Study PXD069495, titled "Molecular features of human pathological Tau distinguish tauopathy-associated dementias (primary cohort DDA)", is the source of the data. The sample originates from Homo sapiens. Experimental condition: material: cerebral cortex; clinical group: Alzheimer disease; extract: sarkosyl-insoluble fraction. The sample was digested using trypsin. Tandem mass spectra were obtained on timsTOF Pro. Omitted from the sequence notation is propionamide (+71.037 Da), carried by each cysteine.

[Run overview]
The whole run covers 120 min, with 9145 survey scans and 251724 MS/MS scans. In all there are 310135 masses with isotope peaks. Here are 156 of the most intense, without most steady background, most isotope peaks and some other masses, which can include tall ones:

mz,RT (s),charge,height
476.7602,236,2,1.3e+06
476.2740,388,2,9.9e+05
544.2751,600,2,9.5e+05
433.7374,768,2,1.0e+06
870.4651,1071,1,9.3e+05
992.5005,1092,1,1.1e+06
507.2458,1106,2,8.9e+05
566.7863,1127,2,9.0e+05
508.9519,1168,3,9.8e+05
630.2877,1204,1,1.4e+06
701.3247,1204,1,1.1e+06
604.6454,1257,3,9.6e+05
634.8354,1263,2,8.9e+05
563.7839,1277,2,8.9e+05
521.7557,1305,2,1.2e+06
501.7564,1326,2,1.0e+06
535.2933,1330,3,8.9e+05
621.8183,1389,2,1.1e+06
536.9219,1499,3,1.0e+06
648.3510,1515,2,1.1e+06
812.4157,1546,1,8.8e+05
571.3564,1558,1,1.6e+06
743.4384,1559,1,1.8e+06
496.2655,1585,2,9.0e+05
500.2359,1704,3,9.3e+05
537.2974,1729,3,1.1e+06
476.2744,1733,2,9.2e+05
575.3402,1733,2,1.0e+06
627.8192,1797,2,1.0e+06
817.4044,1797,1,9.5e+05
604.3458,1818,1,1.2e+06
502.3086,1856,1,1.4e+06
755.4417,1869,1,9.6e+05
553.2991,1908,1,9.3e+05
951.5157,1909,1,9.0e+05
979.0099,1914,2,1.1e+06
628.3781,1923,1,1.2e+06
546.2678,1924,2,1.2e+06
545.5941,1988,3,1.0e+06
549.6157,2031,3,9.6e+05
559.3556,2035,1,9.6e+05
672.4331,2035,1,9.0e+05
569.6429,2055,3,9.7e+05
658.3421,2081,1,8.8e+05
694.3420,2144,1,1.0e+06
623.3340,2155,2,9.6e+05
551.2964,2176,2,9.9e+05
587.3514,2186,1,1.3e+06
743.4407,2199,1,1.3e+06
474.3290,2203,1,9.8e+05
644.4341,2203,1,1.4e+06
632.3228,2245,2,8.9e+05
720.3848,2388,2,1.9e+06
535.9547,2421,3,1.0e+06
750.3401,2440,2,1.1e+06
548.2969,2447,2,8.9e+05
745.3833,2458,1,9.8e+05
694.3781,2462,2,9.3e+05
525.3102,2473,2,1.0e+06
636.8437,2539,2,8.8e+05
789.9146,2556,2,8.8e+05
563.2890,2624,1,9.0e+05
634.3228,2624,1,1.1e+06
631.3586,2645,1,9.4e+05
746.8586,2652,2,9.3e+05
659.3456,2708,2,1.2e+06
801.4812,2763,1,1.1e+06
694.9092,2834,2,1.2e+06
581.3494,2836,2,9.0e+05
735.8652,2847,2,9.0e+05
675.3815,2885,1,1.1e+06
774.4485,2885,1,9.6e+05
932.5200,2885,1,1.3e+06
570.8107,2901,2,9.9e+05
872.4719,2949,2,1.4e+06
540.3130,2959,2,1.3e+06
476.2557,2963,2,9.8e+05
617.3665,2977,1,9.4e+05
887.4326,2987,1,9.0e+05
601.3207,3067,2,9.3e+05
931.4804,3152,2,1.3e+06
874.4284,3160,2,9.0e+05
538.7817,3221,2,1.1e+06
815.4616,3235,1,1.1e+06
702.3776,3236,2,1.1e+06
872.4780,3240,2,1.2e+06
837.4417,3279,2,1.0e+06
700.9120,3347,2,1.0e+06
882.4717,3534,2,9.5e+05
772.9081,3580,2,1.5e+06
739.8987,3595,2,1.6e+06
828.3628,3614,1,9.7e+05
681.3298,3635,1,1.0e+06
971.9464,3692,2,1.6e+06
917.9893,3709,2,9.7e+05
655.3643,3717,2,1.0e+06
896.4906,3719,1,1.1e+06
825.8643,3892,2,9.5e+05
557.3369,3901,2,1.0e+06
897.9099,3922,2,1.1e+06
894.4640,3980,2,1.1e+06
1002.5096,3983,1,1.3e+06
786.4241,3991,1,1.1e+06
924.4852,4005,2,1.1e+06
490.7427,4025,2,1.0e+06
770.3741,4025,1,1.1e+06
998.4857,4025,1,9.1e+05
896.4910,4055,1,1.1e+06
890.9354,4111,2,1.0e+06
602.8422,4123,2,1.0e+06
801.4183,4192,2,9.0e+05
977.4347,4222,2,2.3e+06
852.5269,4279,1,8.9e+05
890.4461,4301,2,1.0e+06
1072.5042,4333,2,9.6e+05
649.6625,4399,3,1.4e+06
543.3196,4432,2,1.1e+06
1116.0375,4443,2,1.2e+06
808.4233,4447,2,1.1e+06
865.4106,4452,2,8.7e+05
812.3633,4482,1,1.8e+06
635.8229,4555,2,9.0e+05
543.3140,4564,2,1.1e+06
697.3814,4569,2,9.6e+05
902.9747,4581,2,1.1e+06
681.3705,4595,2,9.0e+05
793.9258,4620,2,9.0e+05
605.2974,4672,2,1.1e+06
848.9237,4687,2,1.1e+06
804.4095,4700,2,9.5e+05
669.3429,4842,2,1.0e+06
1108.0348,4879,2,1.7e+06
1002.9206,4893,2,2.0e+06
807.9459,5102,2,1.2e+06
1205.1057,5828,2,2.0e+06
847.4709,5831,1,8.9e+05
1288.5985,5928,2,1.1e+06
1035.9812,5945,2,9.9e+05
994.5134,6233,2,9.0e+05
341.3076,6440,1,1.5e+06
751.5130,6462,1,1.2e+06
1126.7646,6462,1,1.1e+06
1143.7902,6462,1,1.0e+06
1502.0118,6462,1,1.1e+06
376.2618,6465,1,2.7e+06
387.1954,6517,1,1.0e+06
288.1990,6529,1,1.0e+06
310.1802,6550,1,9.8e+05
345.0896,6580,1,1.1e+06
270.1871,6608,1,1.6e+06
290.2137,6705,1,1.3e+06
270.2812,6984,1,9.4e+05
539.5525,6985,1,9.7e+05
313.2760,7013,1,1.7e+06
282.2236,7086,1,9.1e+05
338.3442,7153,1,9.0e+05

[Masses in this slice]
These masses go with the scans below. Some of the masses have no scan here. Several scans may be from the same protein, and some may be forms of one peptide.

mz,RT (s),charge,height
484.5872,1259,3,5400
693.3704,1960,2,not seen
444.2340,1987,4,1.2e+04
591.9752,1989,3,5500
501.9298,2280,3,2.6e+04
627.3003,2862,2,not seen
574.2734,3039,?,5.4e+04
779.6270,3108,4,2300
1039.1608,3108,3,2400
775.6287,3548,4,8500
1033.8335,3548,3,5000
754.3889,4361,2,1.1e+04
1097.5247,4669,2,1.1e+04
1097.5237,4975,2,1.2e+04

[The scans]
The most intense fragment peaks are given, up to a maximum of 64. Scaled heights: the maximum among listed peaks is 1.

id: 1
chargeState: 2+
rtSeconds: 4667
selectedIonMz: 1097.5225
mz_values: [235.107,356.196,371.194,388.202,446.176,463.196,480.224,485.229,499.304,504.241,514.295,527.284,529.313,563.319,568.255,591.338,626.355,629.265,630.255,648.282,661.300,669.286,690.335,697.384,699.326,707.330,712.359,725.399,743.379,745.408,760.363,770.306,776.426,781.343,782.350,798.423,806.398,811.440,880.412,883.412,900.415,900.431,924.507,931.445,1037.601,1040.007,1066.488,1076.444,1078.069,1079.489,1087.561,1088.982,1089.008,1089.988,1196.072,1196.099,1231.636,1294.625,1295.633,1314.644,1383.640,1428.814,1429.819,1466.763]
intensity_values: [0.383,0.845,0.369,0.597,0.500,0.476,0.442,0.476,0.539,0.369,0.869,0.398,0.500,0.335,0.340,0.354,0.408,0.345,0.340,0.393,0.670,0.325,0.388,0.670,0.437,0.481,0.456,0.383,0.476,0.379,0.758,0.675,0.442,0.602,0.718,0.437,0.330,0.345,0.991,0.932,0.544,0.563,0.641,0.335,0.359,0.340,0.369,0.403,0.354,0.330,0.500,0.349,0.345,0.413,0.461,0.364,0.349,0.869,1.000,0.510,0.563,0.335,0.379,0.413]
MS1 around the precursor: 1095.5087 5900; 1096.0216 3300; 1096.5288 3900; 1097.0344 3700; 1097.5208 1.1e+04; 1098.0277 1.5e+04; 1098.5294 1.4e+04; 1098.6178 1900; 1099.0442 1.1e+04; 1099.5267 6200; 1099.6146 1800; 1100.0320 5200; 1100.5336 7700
Putative IDs:
* VNAAMN(+0.98)GQLPFAVVGSM(+15.99)DEVK (uncertain, 40%)
Annotation:
356.196	b4
770.306	b8-NH3
781.343	y7
880.412	y8
883.412	b9-NH3
900.431	b9
1089.008	p-NH3²⁺
1294.625	y12
1295.633	y12 13C
1314.644	b13

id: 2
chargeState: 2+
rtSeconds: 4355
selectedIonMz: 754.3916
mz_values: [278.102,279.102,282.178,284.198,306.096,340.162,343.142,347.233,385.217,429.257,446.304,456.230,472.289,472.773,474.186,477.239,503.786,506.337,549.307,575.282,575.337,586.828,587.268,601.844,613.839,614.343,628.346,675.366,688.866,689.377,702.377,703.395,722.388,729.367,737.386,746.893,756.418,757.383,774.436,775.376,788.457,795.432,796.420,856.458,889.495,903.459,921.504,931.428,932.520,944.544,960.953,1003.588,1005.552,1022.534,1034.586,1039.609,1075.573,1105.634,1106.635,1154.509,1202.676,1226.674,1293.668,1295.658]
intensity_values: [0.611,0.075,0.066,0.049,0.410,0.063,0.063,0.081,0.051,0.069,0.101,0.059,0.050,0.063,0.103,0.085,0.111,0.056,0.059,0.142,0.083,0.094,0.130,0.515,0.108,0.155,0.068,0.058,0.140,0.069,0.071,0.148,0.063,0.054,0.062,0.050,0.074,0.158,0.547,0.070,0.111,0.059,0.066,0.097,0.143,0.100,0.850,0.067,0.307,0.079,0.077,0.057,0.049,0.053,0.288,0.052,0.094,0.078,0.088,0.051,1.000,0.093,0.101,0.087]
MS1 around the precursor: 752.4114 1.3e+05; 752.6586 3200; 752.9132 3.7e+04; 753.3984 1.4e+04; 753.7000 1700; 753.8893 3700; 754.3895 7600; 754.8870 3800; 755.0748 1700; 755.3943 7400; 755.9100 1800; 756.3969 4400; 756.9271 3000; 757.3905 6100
Putative IDs:
* MCPAIFAQEVSLK (secure, 99%)
Annotation:
278.102	a2
306.096	b2
343.142	internal CPA
347.233	y3
446.304	y4
456.230	internal CPAI
474.186	b4
575.337	y5
587.268	b5
601.844	y11²⁺
628.346	internal PAIFAQ
688.866	y12²⁺
703.395	y6
756.418	y7-H2O
774.436	y7
921.504	y8
1034.586	y9
1105.634	y10
1106.635	y10 13C
1202.676	y11

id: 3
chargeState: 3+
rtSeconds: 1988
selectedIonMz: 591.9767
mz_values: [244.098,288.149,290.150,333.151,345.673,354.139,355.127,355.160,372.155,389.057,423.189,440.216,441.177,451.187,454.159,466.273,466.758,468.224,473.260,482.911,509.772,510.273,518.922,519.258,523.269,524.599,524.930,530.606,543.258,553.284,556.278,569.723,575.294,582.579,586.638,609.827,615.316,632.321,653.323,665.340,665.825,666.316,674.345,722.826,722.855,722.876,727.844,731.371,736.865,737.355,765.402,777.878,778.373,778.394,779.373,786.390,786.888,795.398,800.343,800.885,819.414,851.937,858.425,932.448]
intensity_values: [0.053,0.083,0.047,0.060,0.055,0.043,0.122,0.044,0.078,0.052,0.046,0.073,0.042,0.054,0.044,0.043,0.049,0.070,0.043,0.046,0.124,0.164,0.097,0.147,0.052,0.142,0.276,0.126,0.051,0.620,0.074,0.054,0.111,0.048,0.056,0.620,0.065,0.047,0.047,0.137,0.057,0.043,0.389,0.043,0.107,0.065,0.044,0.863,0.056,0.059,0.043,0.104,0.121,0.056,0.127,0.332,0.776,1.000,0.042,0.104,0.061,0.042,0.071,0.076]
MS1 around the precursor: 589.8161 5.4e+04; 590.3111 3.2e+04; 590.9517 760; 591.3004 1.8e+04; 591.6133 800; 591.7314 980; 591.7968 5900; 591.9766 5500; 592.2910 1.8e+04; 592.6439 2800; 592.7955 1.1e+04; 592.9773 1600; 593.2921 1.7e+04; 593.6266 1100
Putative IDs:
* AIQNEISSLKDERDR (secure, 99%)
Annotation:
288.149	y4²⁺
290.150	y2
354.139	internal QNE-H2O
372.155	internal QNE
509.772	y8²⁺
553.284	y9²⁺
556.278	b5
575.294	y4
609.827	y10²⁺
665.340	y11-H2O²⁺
665.825	y11-NH3²⁺
674.345	y11²⁺
722.855	y12-NH3²⁺
731.371	y12²⁺
786.390	y13-H2O²⁺
786.888	y13-NH3²⁺
795.398	y13²⁺
851.937	y14²⁺

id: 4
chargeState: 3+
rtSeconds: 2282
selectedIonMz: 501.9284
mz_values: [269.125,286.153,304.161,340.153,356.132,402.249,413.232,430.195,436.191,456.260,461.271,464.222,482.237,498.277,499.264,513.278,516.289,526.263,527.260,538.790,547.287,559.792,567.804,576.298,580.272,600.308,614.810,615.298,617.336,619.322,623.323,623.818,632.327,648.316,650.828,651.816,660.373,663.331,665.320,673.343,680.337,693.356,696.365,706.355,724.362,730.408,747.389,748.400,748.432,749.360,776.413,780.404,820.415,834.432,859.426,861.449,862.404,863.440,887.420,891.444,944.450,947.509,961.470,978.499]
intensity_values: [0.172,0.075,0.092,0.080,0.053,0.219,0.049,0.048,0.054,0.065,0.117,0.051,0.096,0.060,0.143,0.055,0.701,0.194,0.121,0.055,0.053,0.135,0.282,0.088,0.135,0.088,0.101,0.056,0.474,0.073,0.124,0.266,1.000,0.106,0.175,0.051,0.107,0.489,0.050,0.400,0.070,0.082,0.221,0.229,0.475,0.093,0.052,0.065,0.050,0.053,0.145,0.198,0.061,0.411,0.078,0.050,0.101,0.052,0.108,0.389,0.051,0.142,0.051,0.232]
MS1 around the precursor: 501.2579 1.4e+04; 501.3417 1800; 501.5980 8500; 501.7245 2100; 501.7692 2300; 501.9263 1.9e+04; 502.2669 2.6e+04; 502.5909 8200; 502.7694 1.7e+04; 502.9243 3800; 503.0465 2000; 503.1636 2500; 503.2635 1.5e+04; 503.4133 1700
Putative IDs:
* AIQN(+0.98)EISSLKDER (favoured, 70%)
* AIQ(+0.98)NEISSLKDER (outside chance, 10%)
These differ only in where the modification sits.
Annotation for the first candidate:
286.153	y2-H2O
304.161	y2
538.790	y9²⁺
547.287	y4
651.816	y11-NH3²⁺
660.373	y5
665.320	b12²⁺
747.389	y6
834.432	y7
947.509	y8

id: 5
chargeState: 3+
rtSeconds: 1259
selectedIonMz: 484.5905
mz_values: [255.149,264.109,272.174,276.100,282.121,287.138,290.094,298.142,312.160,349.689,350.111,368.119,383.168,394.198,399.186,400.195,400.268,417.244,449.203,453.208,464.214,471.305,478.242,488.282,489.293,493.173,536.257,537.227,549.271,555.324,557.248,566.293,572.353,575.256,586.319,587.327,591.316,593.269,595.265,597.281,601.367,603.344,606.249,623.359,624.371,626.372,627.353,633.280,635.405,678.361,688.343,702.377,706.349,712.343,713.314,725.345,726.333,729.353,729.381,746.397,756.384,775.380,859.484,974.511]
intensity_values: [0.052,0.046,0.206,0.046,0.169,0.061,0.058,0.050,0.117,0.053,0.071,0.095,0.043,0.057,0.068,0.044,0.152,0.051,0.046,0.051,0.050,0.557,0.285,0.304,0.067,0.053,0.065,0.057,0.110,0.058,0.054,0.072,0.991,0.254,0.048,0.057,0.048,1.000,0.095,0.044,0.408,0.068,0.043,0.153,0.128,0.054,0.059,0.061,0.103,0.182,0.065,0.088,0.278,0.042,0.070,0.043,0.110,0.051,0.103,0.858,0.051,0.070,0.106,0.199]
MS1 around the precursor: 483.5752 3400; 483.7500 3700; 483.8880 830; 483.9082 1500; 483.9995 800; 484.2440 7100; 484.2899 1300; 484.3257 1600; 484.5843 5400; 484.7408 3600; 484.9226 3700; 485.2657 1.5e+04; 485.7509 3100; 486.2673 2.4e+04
Putative IDs:
* HGSPVDICTAKPR (secure, 99%)
Annotation:
255.149	y2-NH3
264.109	b3-H2O
272.174	y2
276.100	internal CT
282.121	b3
399.186	internal SPVD
400.268	y3
471.305	y4
478.242	b5
555.324	y5-NH3
572.353	y5
575.256	b6-H2O
593.269	b6
678.361	a7
688.343	b7-H2O
706.349	b7
746.397	y6
859.484	y7
974.511	y8

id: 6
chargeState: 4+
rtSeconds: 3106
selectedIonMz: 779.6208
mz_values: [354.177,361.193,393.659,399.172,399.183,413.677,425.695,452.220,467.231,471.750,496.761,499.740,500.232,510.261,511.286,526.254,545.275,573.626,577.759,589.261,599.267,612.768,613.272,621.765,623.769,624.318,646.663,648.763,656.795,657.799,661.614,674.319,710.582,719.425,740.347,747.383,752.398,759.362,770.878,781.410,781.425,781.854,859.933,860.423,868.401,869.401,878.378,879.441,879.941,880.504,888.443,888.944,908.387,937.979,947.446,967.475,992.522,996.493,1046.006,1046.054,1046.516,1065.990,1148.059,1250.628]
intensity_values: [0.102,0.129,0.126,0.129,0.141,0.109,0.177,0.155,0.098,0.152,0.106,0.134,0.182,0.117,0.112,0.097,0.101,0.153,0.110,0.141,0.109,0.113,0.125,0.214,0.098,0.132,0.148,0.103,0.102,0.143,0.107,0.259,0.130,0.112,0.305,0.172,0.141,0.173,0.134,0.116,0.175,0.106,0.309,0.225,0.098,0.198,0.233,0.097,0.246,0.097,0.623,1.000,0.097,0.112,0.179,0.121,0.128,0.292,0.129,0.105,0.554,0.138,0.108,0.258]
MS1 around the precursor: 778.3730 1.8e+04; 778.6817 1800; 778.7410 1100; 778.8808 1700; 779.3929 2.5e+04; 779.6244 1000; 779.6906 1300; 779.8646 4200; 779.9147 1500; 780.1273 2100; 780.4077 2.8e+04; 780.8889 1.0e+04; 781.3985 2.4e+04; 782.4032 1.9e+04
Putative IDs:
* CKLEEM(+15.99)GFTDVGPENKPVSVQETYEAK (secure, 99%)
Annotation:
510.261	y4
511.286	internal PVSVQ
545.275	b4
573.626	y15³⁺
674.319	b5
740.347	y6
859.933	y15²⁺
868.401	y7
869.401	b23³⁺
878.378	b7
879.441	y16-H2O²⁺
879.941	y16-NH3²⁺
888.443	y16²⁺
888.944	y16²⁺ 13C
937.979	y17²⁺
967.475	y8
1046.006	y19²⁺
1065.990	b19-H2O²⁺
1148.059	y21²⁺
1250.628	y11

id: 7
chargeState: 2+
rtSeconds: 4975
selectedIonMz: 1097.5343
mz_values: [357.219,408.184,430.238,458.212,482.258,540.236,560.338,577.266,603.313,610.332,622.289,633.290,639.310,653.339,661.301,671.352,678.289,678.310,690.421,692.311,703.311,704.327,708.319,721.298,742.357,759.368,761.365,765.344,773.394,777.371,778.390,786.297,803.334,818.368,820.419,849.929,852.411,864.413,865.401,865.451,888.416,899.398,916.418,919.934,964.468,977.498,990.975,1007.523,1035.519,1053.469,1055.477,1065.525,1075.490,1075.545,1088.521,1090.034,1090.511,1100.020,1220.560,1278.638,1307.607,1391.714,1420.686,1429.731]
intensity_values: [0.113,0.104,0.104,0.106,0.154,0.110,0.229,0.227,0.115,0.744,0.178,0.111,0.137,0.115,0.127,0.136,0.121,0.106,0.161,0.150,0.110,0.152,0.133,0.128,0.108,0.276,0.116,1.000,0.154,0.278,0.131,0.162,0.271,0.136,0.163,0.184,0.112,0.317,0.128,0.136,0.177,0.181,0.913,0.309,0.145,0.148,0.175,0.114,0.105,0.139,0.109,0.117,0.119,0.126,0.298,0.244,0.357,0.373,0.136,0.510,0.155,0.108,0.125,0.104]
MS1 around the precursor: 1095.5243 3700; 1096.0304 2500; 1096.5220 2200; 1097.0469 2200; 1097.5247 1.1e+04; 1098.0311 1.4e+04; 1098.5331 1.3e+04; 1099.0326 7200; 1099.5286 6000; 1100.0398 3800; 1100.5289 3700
Putative IDs:
* VNAAM(+15.99)N(+0.98)GQLPFAVVGSMDEVK (probable, 85%)
Annotation:
708.319	y6
765.344	y7
803.334	b8
864.413	y8
899.398	b9-NH3
916.418	b9
919.934	y17²⁺
990.975	y19²⁺
1065.525	p-CH4SO²⁺
1088.521	p-H2O²⁺
1278.638	y12
1391.714	y13

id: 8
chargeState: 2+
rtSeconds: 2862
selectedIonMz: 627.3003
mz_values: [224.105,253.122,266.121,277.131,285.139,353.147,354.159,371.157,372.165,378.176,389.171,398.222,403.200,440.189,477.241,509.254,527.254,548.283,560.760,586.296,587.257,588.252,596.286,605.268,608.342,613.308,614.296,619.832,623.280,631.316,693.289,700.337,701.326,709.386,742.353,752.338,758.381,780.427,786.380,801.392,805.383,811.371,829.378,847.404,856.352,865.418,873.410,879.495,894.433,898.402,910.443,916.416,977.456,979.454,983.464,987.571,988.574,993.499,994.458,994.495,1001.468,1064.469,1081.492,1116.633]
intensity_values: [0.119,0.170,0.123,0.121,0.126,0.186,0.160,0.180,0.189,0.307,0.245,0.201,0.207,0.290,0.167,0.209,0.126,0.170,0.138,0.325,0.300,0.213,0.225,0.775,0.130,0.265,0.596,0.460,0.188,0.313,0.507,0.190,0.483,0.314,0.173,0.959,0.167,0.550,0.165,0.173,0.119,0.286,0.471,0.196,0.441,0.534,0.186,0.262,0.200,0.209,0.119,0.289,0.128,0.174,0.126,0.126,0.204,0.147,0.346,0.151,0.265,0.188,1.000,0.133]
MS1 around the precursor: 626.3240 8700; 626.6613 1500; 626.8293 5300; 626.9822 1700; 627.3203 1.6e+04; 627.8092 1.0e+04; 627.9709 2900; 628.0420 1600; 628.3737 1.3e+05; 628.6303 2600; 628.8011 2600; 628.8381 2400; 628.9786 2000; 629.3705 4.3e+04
Putative IDs:
* ATSEIFHSQSF (secure, 99%)
Annotation:
253.122	y2
354.159	internal FHS-H2O
371.157	b4-H2O
372.165	internal FHS
389.171	b4
440.189	internal HSQS
587.257	y5-H2O
605.268	y5
631.316	b6-H2O
752.338	y6
758.381	a7
786.380	b7
847.404	y7-H2O
865.418	y7
873.410	b8
983.464	b9-H2O
994.458	y8
1001.468	b9
1064.469	y9-NH3
1081.492	y9

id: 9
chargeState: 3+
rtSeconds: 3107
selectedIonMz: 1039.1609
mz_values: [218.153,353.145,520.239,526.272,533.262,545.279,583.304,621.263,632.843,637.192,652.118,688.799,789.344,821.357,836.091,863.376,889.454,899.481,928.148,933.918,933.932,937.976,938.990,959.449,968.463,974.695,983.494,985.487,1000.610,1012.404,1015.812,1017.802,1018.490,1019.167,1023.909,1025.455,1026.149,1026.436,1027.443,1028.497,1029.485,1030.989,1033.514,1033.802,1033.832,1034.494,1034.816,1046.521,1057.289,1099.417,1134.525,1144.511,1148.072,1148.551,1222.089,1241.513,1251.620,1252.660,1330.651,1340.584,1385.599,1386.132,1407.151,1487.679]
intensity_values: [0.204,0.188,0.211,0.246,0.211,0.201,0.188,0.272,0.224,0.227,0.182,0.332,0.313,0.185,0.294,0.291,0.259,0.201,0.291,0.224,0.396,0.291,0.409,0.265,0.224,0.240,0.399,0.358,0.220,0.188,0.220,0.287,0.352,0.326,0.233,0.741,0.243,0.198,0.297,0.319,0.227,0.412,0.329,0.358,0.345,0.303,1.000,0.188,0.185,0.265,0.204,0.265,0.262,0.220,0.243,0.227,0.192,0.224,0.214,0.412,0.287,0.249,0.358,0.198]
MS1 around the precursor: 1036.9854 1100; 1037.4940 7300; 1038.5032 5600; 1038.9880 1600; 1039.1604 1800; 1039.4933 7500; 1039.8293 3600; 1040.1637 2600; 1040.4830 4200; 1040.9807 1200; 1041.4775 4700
Same neutral mass as scan 6, in a different charge state and at about the same time. Recurring here: that scan's b4, y17²⁺ and y21²⁺.
Putative IDs:
* CKLEEM(+15.99)GFTDVGPENKPVSVQETYEAK (probable, 90%)
Annotation:
218.153	y2
545.279	b4
621.263	b10²⁺
821.357	b6
937.976	y17²⁺
1025.455	b8
1148.072	y21²⁺
1241.513	b10
1340.584	b11
1407.151	y25²⁺

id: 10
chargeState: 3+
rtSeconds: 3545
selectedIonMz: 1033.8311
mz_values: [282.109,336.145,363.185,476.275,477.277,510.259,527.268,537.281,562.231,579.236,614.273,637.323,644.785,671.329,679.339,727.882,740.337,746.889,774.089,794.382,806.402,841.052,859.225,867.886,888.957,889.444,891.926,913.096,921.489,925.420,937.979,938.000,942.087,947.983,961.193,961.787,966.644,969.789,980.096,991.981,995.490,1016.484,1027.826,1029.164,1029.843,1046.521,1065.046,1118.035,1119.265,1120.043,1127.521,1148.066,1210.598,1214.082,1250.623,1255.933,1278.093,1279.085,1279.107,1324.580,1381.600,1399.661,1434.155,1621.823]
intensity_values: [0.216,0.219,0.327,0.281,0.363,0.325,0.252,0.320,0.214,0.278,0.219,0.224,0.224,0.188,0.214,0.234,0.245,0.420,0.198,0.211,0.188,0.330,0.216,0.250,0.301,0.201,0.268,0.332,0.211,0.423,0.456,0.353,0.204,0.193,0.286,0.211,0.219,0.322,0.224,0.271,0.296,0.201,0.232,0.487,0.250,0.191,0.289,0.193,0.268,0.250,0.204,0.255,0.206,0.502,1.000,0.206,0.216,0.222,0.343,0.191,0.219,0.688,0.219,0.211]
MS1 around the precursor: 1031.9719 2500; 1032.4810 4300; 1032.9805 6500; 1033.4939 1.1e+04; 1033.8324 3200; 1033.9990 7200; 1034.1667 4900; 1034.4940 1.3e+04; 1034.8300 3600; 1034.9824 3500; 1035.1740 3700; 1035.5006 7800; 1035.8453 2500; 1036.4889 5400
Relative to scan 6, this peptide measures about 15.98 Da lighter. Shared peaks include that scan's y4, y6, y11, y17²⁺ and y21²⁺.
Putative IDs:
* CKLEEMGFTDVGPENKPVSVQETYEAK (probable, 90%)
Annotation:
510.259	y4
527.268	b4-H2O
740.337	y6
746.889	y13²⁺
925.420	b16²⁺
937.979	y17²⁺
995.490	y18²⁺
1027.826	p-H2O³⁺
1148.066	y21²⁺
1250.623	y11
1278.093	y23²⁺
1324.580	b11
1381.600	b12
1621.823	y14

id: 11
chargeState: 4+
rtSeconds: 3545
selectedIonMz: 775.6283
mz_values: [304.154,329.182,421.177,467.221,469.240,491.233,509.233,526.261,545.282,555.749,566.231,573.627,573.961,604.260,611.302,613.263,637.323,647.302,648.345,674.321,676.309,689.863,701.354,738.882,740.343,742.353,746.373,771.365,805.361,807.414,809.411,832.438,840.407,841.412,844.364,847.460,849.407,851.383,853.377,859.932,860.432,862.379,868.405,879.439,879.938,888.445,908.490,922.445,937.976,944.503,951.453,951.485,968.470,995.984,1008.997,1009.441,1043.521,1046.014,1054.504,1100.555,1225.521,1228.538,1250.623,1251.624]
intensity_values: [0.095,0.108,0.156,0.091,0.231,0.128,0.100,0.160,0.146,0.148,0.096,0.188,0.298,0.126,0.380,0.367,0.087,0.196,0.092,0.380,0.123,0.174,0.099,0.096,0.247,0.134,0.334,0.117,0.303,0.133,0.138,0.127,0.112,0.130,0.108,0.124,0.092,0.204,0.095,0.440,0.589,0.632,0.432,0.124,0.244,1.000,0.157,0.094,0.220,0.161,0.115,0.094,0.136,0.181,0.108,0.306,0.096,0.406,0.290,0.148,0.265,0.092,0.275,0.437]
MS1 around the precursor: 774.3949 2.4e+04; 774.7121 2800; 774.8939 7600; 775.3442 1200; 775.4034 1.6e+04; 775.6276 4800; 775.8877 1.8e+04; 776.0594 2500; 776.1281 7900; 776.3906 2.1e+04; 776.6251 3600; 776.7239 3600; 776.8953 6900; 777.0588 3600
The same neutral mass as scan 10, in a different charge state and at about the same time. Recurring here: scan 10's y6, y11 and y17²⁺.
Putative IDs:
* CKLEEMGFTDVGPENKPVSVQETYEAK (secure, 99%)
Annotation:
329.182	y3-H2O
469.240	internal PENK
555.749	b9²⁺
573.627	y15³⁺
573.961	y15³⁺ 13C
604.260	b10-H2O²⁺
611.302	y5
613.263	b10²⁺
674.321	b5
689.863	y12²⁺
740.343	y6
771.365	p-NH3⁴⁺
805.361	b6
844.364	b7-H2O
851.383	y7-NH3
859.932	y15²⁺
860.432	y15²⁺ 13C
862.379	b7
868.405	y7
879.439	y16-H2O²⁺
879.938	y16-NH3²⁺
888.445	y16²⁺
937.976	y17²⁺
1009.441	b8
1046.014	y19²⁺
1054.504	y9
1225.521	b10
1250.623	y11

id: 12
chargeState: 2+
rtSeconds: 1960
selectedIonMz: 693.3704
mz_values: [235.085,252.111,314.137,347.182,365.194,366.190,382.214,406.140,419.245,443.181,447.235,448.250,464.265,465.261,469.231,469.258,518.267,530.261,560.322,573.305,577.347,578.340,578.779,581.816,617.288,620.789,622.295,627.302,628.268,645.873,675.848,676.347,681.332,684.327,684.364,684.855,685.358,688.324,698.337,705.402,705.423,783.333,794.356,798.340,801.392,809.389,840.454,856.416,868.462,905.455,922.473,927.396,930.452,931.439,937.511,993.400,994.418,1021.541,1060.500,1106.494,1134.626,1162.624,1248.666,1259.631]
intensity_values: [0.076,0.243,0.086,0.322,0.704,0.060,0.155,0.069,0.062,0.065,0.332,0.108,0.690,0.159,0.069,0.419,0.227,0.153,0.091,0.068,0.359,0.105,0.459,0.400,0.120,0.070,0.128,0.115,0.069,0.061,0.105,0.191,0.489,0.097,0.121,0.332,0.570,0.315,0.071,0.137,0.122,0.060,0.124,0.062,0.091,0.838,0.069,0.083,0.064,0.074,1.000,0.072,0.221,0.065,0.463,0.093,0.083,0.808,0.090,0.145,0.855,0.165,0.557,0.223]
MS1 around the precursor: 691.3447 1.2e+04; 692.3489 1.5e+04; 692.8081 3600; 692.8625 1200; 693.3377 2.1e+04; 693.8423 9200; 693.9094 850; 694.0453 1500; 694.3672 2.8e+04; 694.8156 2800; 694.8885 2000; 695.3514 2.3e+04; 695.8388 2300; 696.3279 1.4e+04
Putative IDs:
* HNLVIQYASQGR (secure, 99%)
Annotation:
235.085	b2-NH3
252.111	b2
347.182	b3-H2O
365.194	b3
447.235	y4
464.265	b4
518.267	y5
560.322	b5-NH3
577.347	b5
681.332	y6
684.364	p-H2O²⁺
684.855	p-NH3²⁺
705.402	b6
809.389	y7
868.462	b7
905.455	y8-NH3
922.473	y8
1021.541	y9
1134.626	y10
1248.666	y11

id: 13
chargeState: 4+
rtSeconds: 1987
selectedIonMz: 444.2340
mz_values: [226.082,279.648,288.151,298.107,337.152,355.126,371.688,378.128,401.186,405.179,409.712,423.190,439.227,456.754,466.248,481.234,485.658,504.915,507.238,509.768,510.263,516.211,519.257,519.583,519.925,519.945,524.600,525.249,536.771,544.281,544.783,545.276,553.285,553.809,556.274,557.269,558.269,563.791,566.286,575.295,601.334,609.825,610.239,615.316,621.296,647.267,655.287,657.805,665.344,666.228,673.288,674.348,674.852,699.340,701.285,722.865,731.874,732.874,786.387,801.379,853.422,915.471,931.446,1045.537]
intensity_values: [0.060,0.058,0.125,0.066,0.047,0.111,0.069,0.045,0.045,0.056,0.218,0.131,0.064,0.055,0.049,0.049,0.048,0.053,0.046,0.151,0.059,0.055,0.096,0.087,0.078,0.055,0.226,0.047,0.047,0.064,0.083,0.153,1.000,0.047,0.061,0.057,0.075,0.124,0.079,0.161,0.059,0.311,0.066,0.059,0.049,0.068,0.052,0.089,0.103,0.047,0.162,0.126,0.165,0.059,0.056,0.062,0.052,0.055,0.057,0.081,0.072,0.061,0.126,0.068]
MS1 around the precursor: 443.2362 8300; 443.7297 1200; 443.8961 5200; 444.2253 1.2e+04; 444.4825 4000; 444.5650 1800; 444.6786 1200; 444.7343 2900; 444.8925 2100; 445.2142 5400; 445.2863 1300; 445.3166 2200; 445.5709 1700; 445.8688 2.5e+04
Same neutral mass as scan 3, in a different charge state and at about the same time. Recurring here: that scan's b5, y4, y4²⁺, y8²⁺, y9²⁺, y10²⁺ and y11²⁺.
Putative IDs:
* AIQNEISSLKDERDR (secure, 99%)
Annotation:
288.151	y4²⁺
337.152	y5-NH3²⁺
409.712	y6²⁺
466.248	y7²⁺
509.768	y8²⁺
544.281	y9-H2O²⁺
544.783	y9-H2O²⁺ 13C
553.285	y9²⁺
556.274	b5
557.269	y4-H2O
558.269	y4-NH3
575.295	y4
609.825	y10²⁺
665.344	y11-H2O²⁺
673.288	y5-NH3
674.348	y11²⁺
674.852	y11²⁺ 13C
722.865	y12-NH3²⁺
786.387	y13-H2O²⁺
801.379	y6-NH3

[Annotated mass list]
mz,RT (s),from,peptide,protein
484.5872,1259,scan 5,HGSPVDICTAKPR,SERPINC1
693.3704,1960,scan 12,HNLVIQYASQGR,KLC1 (or a close relative)
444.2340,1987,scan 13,AIQNEISSLKDERDR,PLEC
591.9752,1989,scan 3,AIQNEISSLKDERDR,PLEC
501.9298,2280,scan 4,AIQN(+0.98)EISSLKDER (uncertain),"PLEC, if the peptide is right"
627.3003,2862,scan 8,ATSEIFHSQSF,SEPTIN10
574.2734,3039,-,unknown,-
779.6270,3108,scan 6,CKLEEM(+15.99)GFTDVGPENKPVSVQETYEAK,SEPTIN10
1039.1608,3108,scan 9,CKLEEM(+15.99)GFTDVGPENKPVSVQETYEAK,SEPTIN10
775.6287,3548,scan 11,CKLEEMGFTDVGPENKPVSVQETYEAK,SEPTIN10
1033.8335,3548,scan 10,CKLEEMGFTDVGPENKPVSVQETYEAK,SEPTIN10
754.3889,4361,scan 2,MCPAIFAQEVSLK,PLCXD3
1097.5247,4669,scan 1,VNAAMN(+0.98)GQLPFAVVGSM(+15.99)DEVK (only a guess),"SEPTIN10, if the peptide is right"
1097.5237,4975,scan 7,VNAAM(+15.99)N(+0.98)GQLPFAVVGSMDEVK,SEPTIN10

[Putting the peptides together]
- Scans 6, 7, 8, 9, 10 and 11: 3 peptides of Septin-10 (SEPTIN10, Q9P0V9). These scans cover residues 249-269, 325-351 and 425-435 of its 454 residues. Scan 1 may belong here too.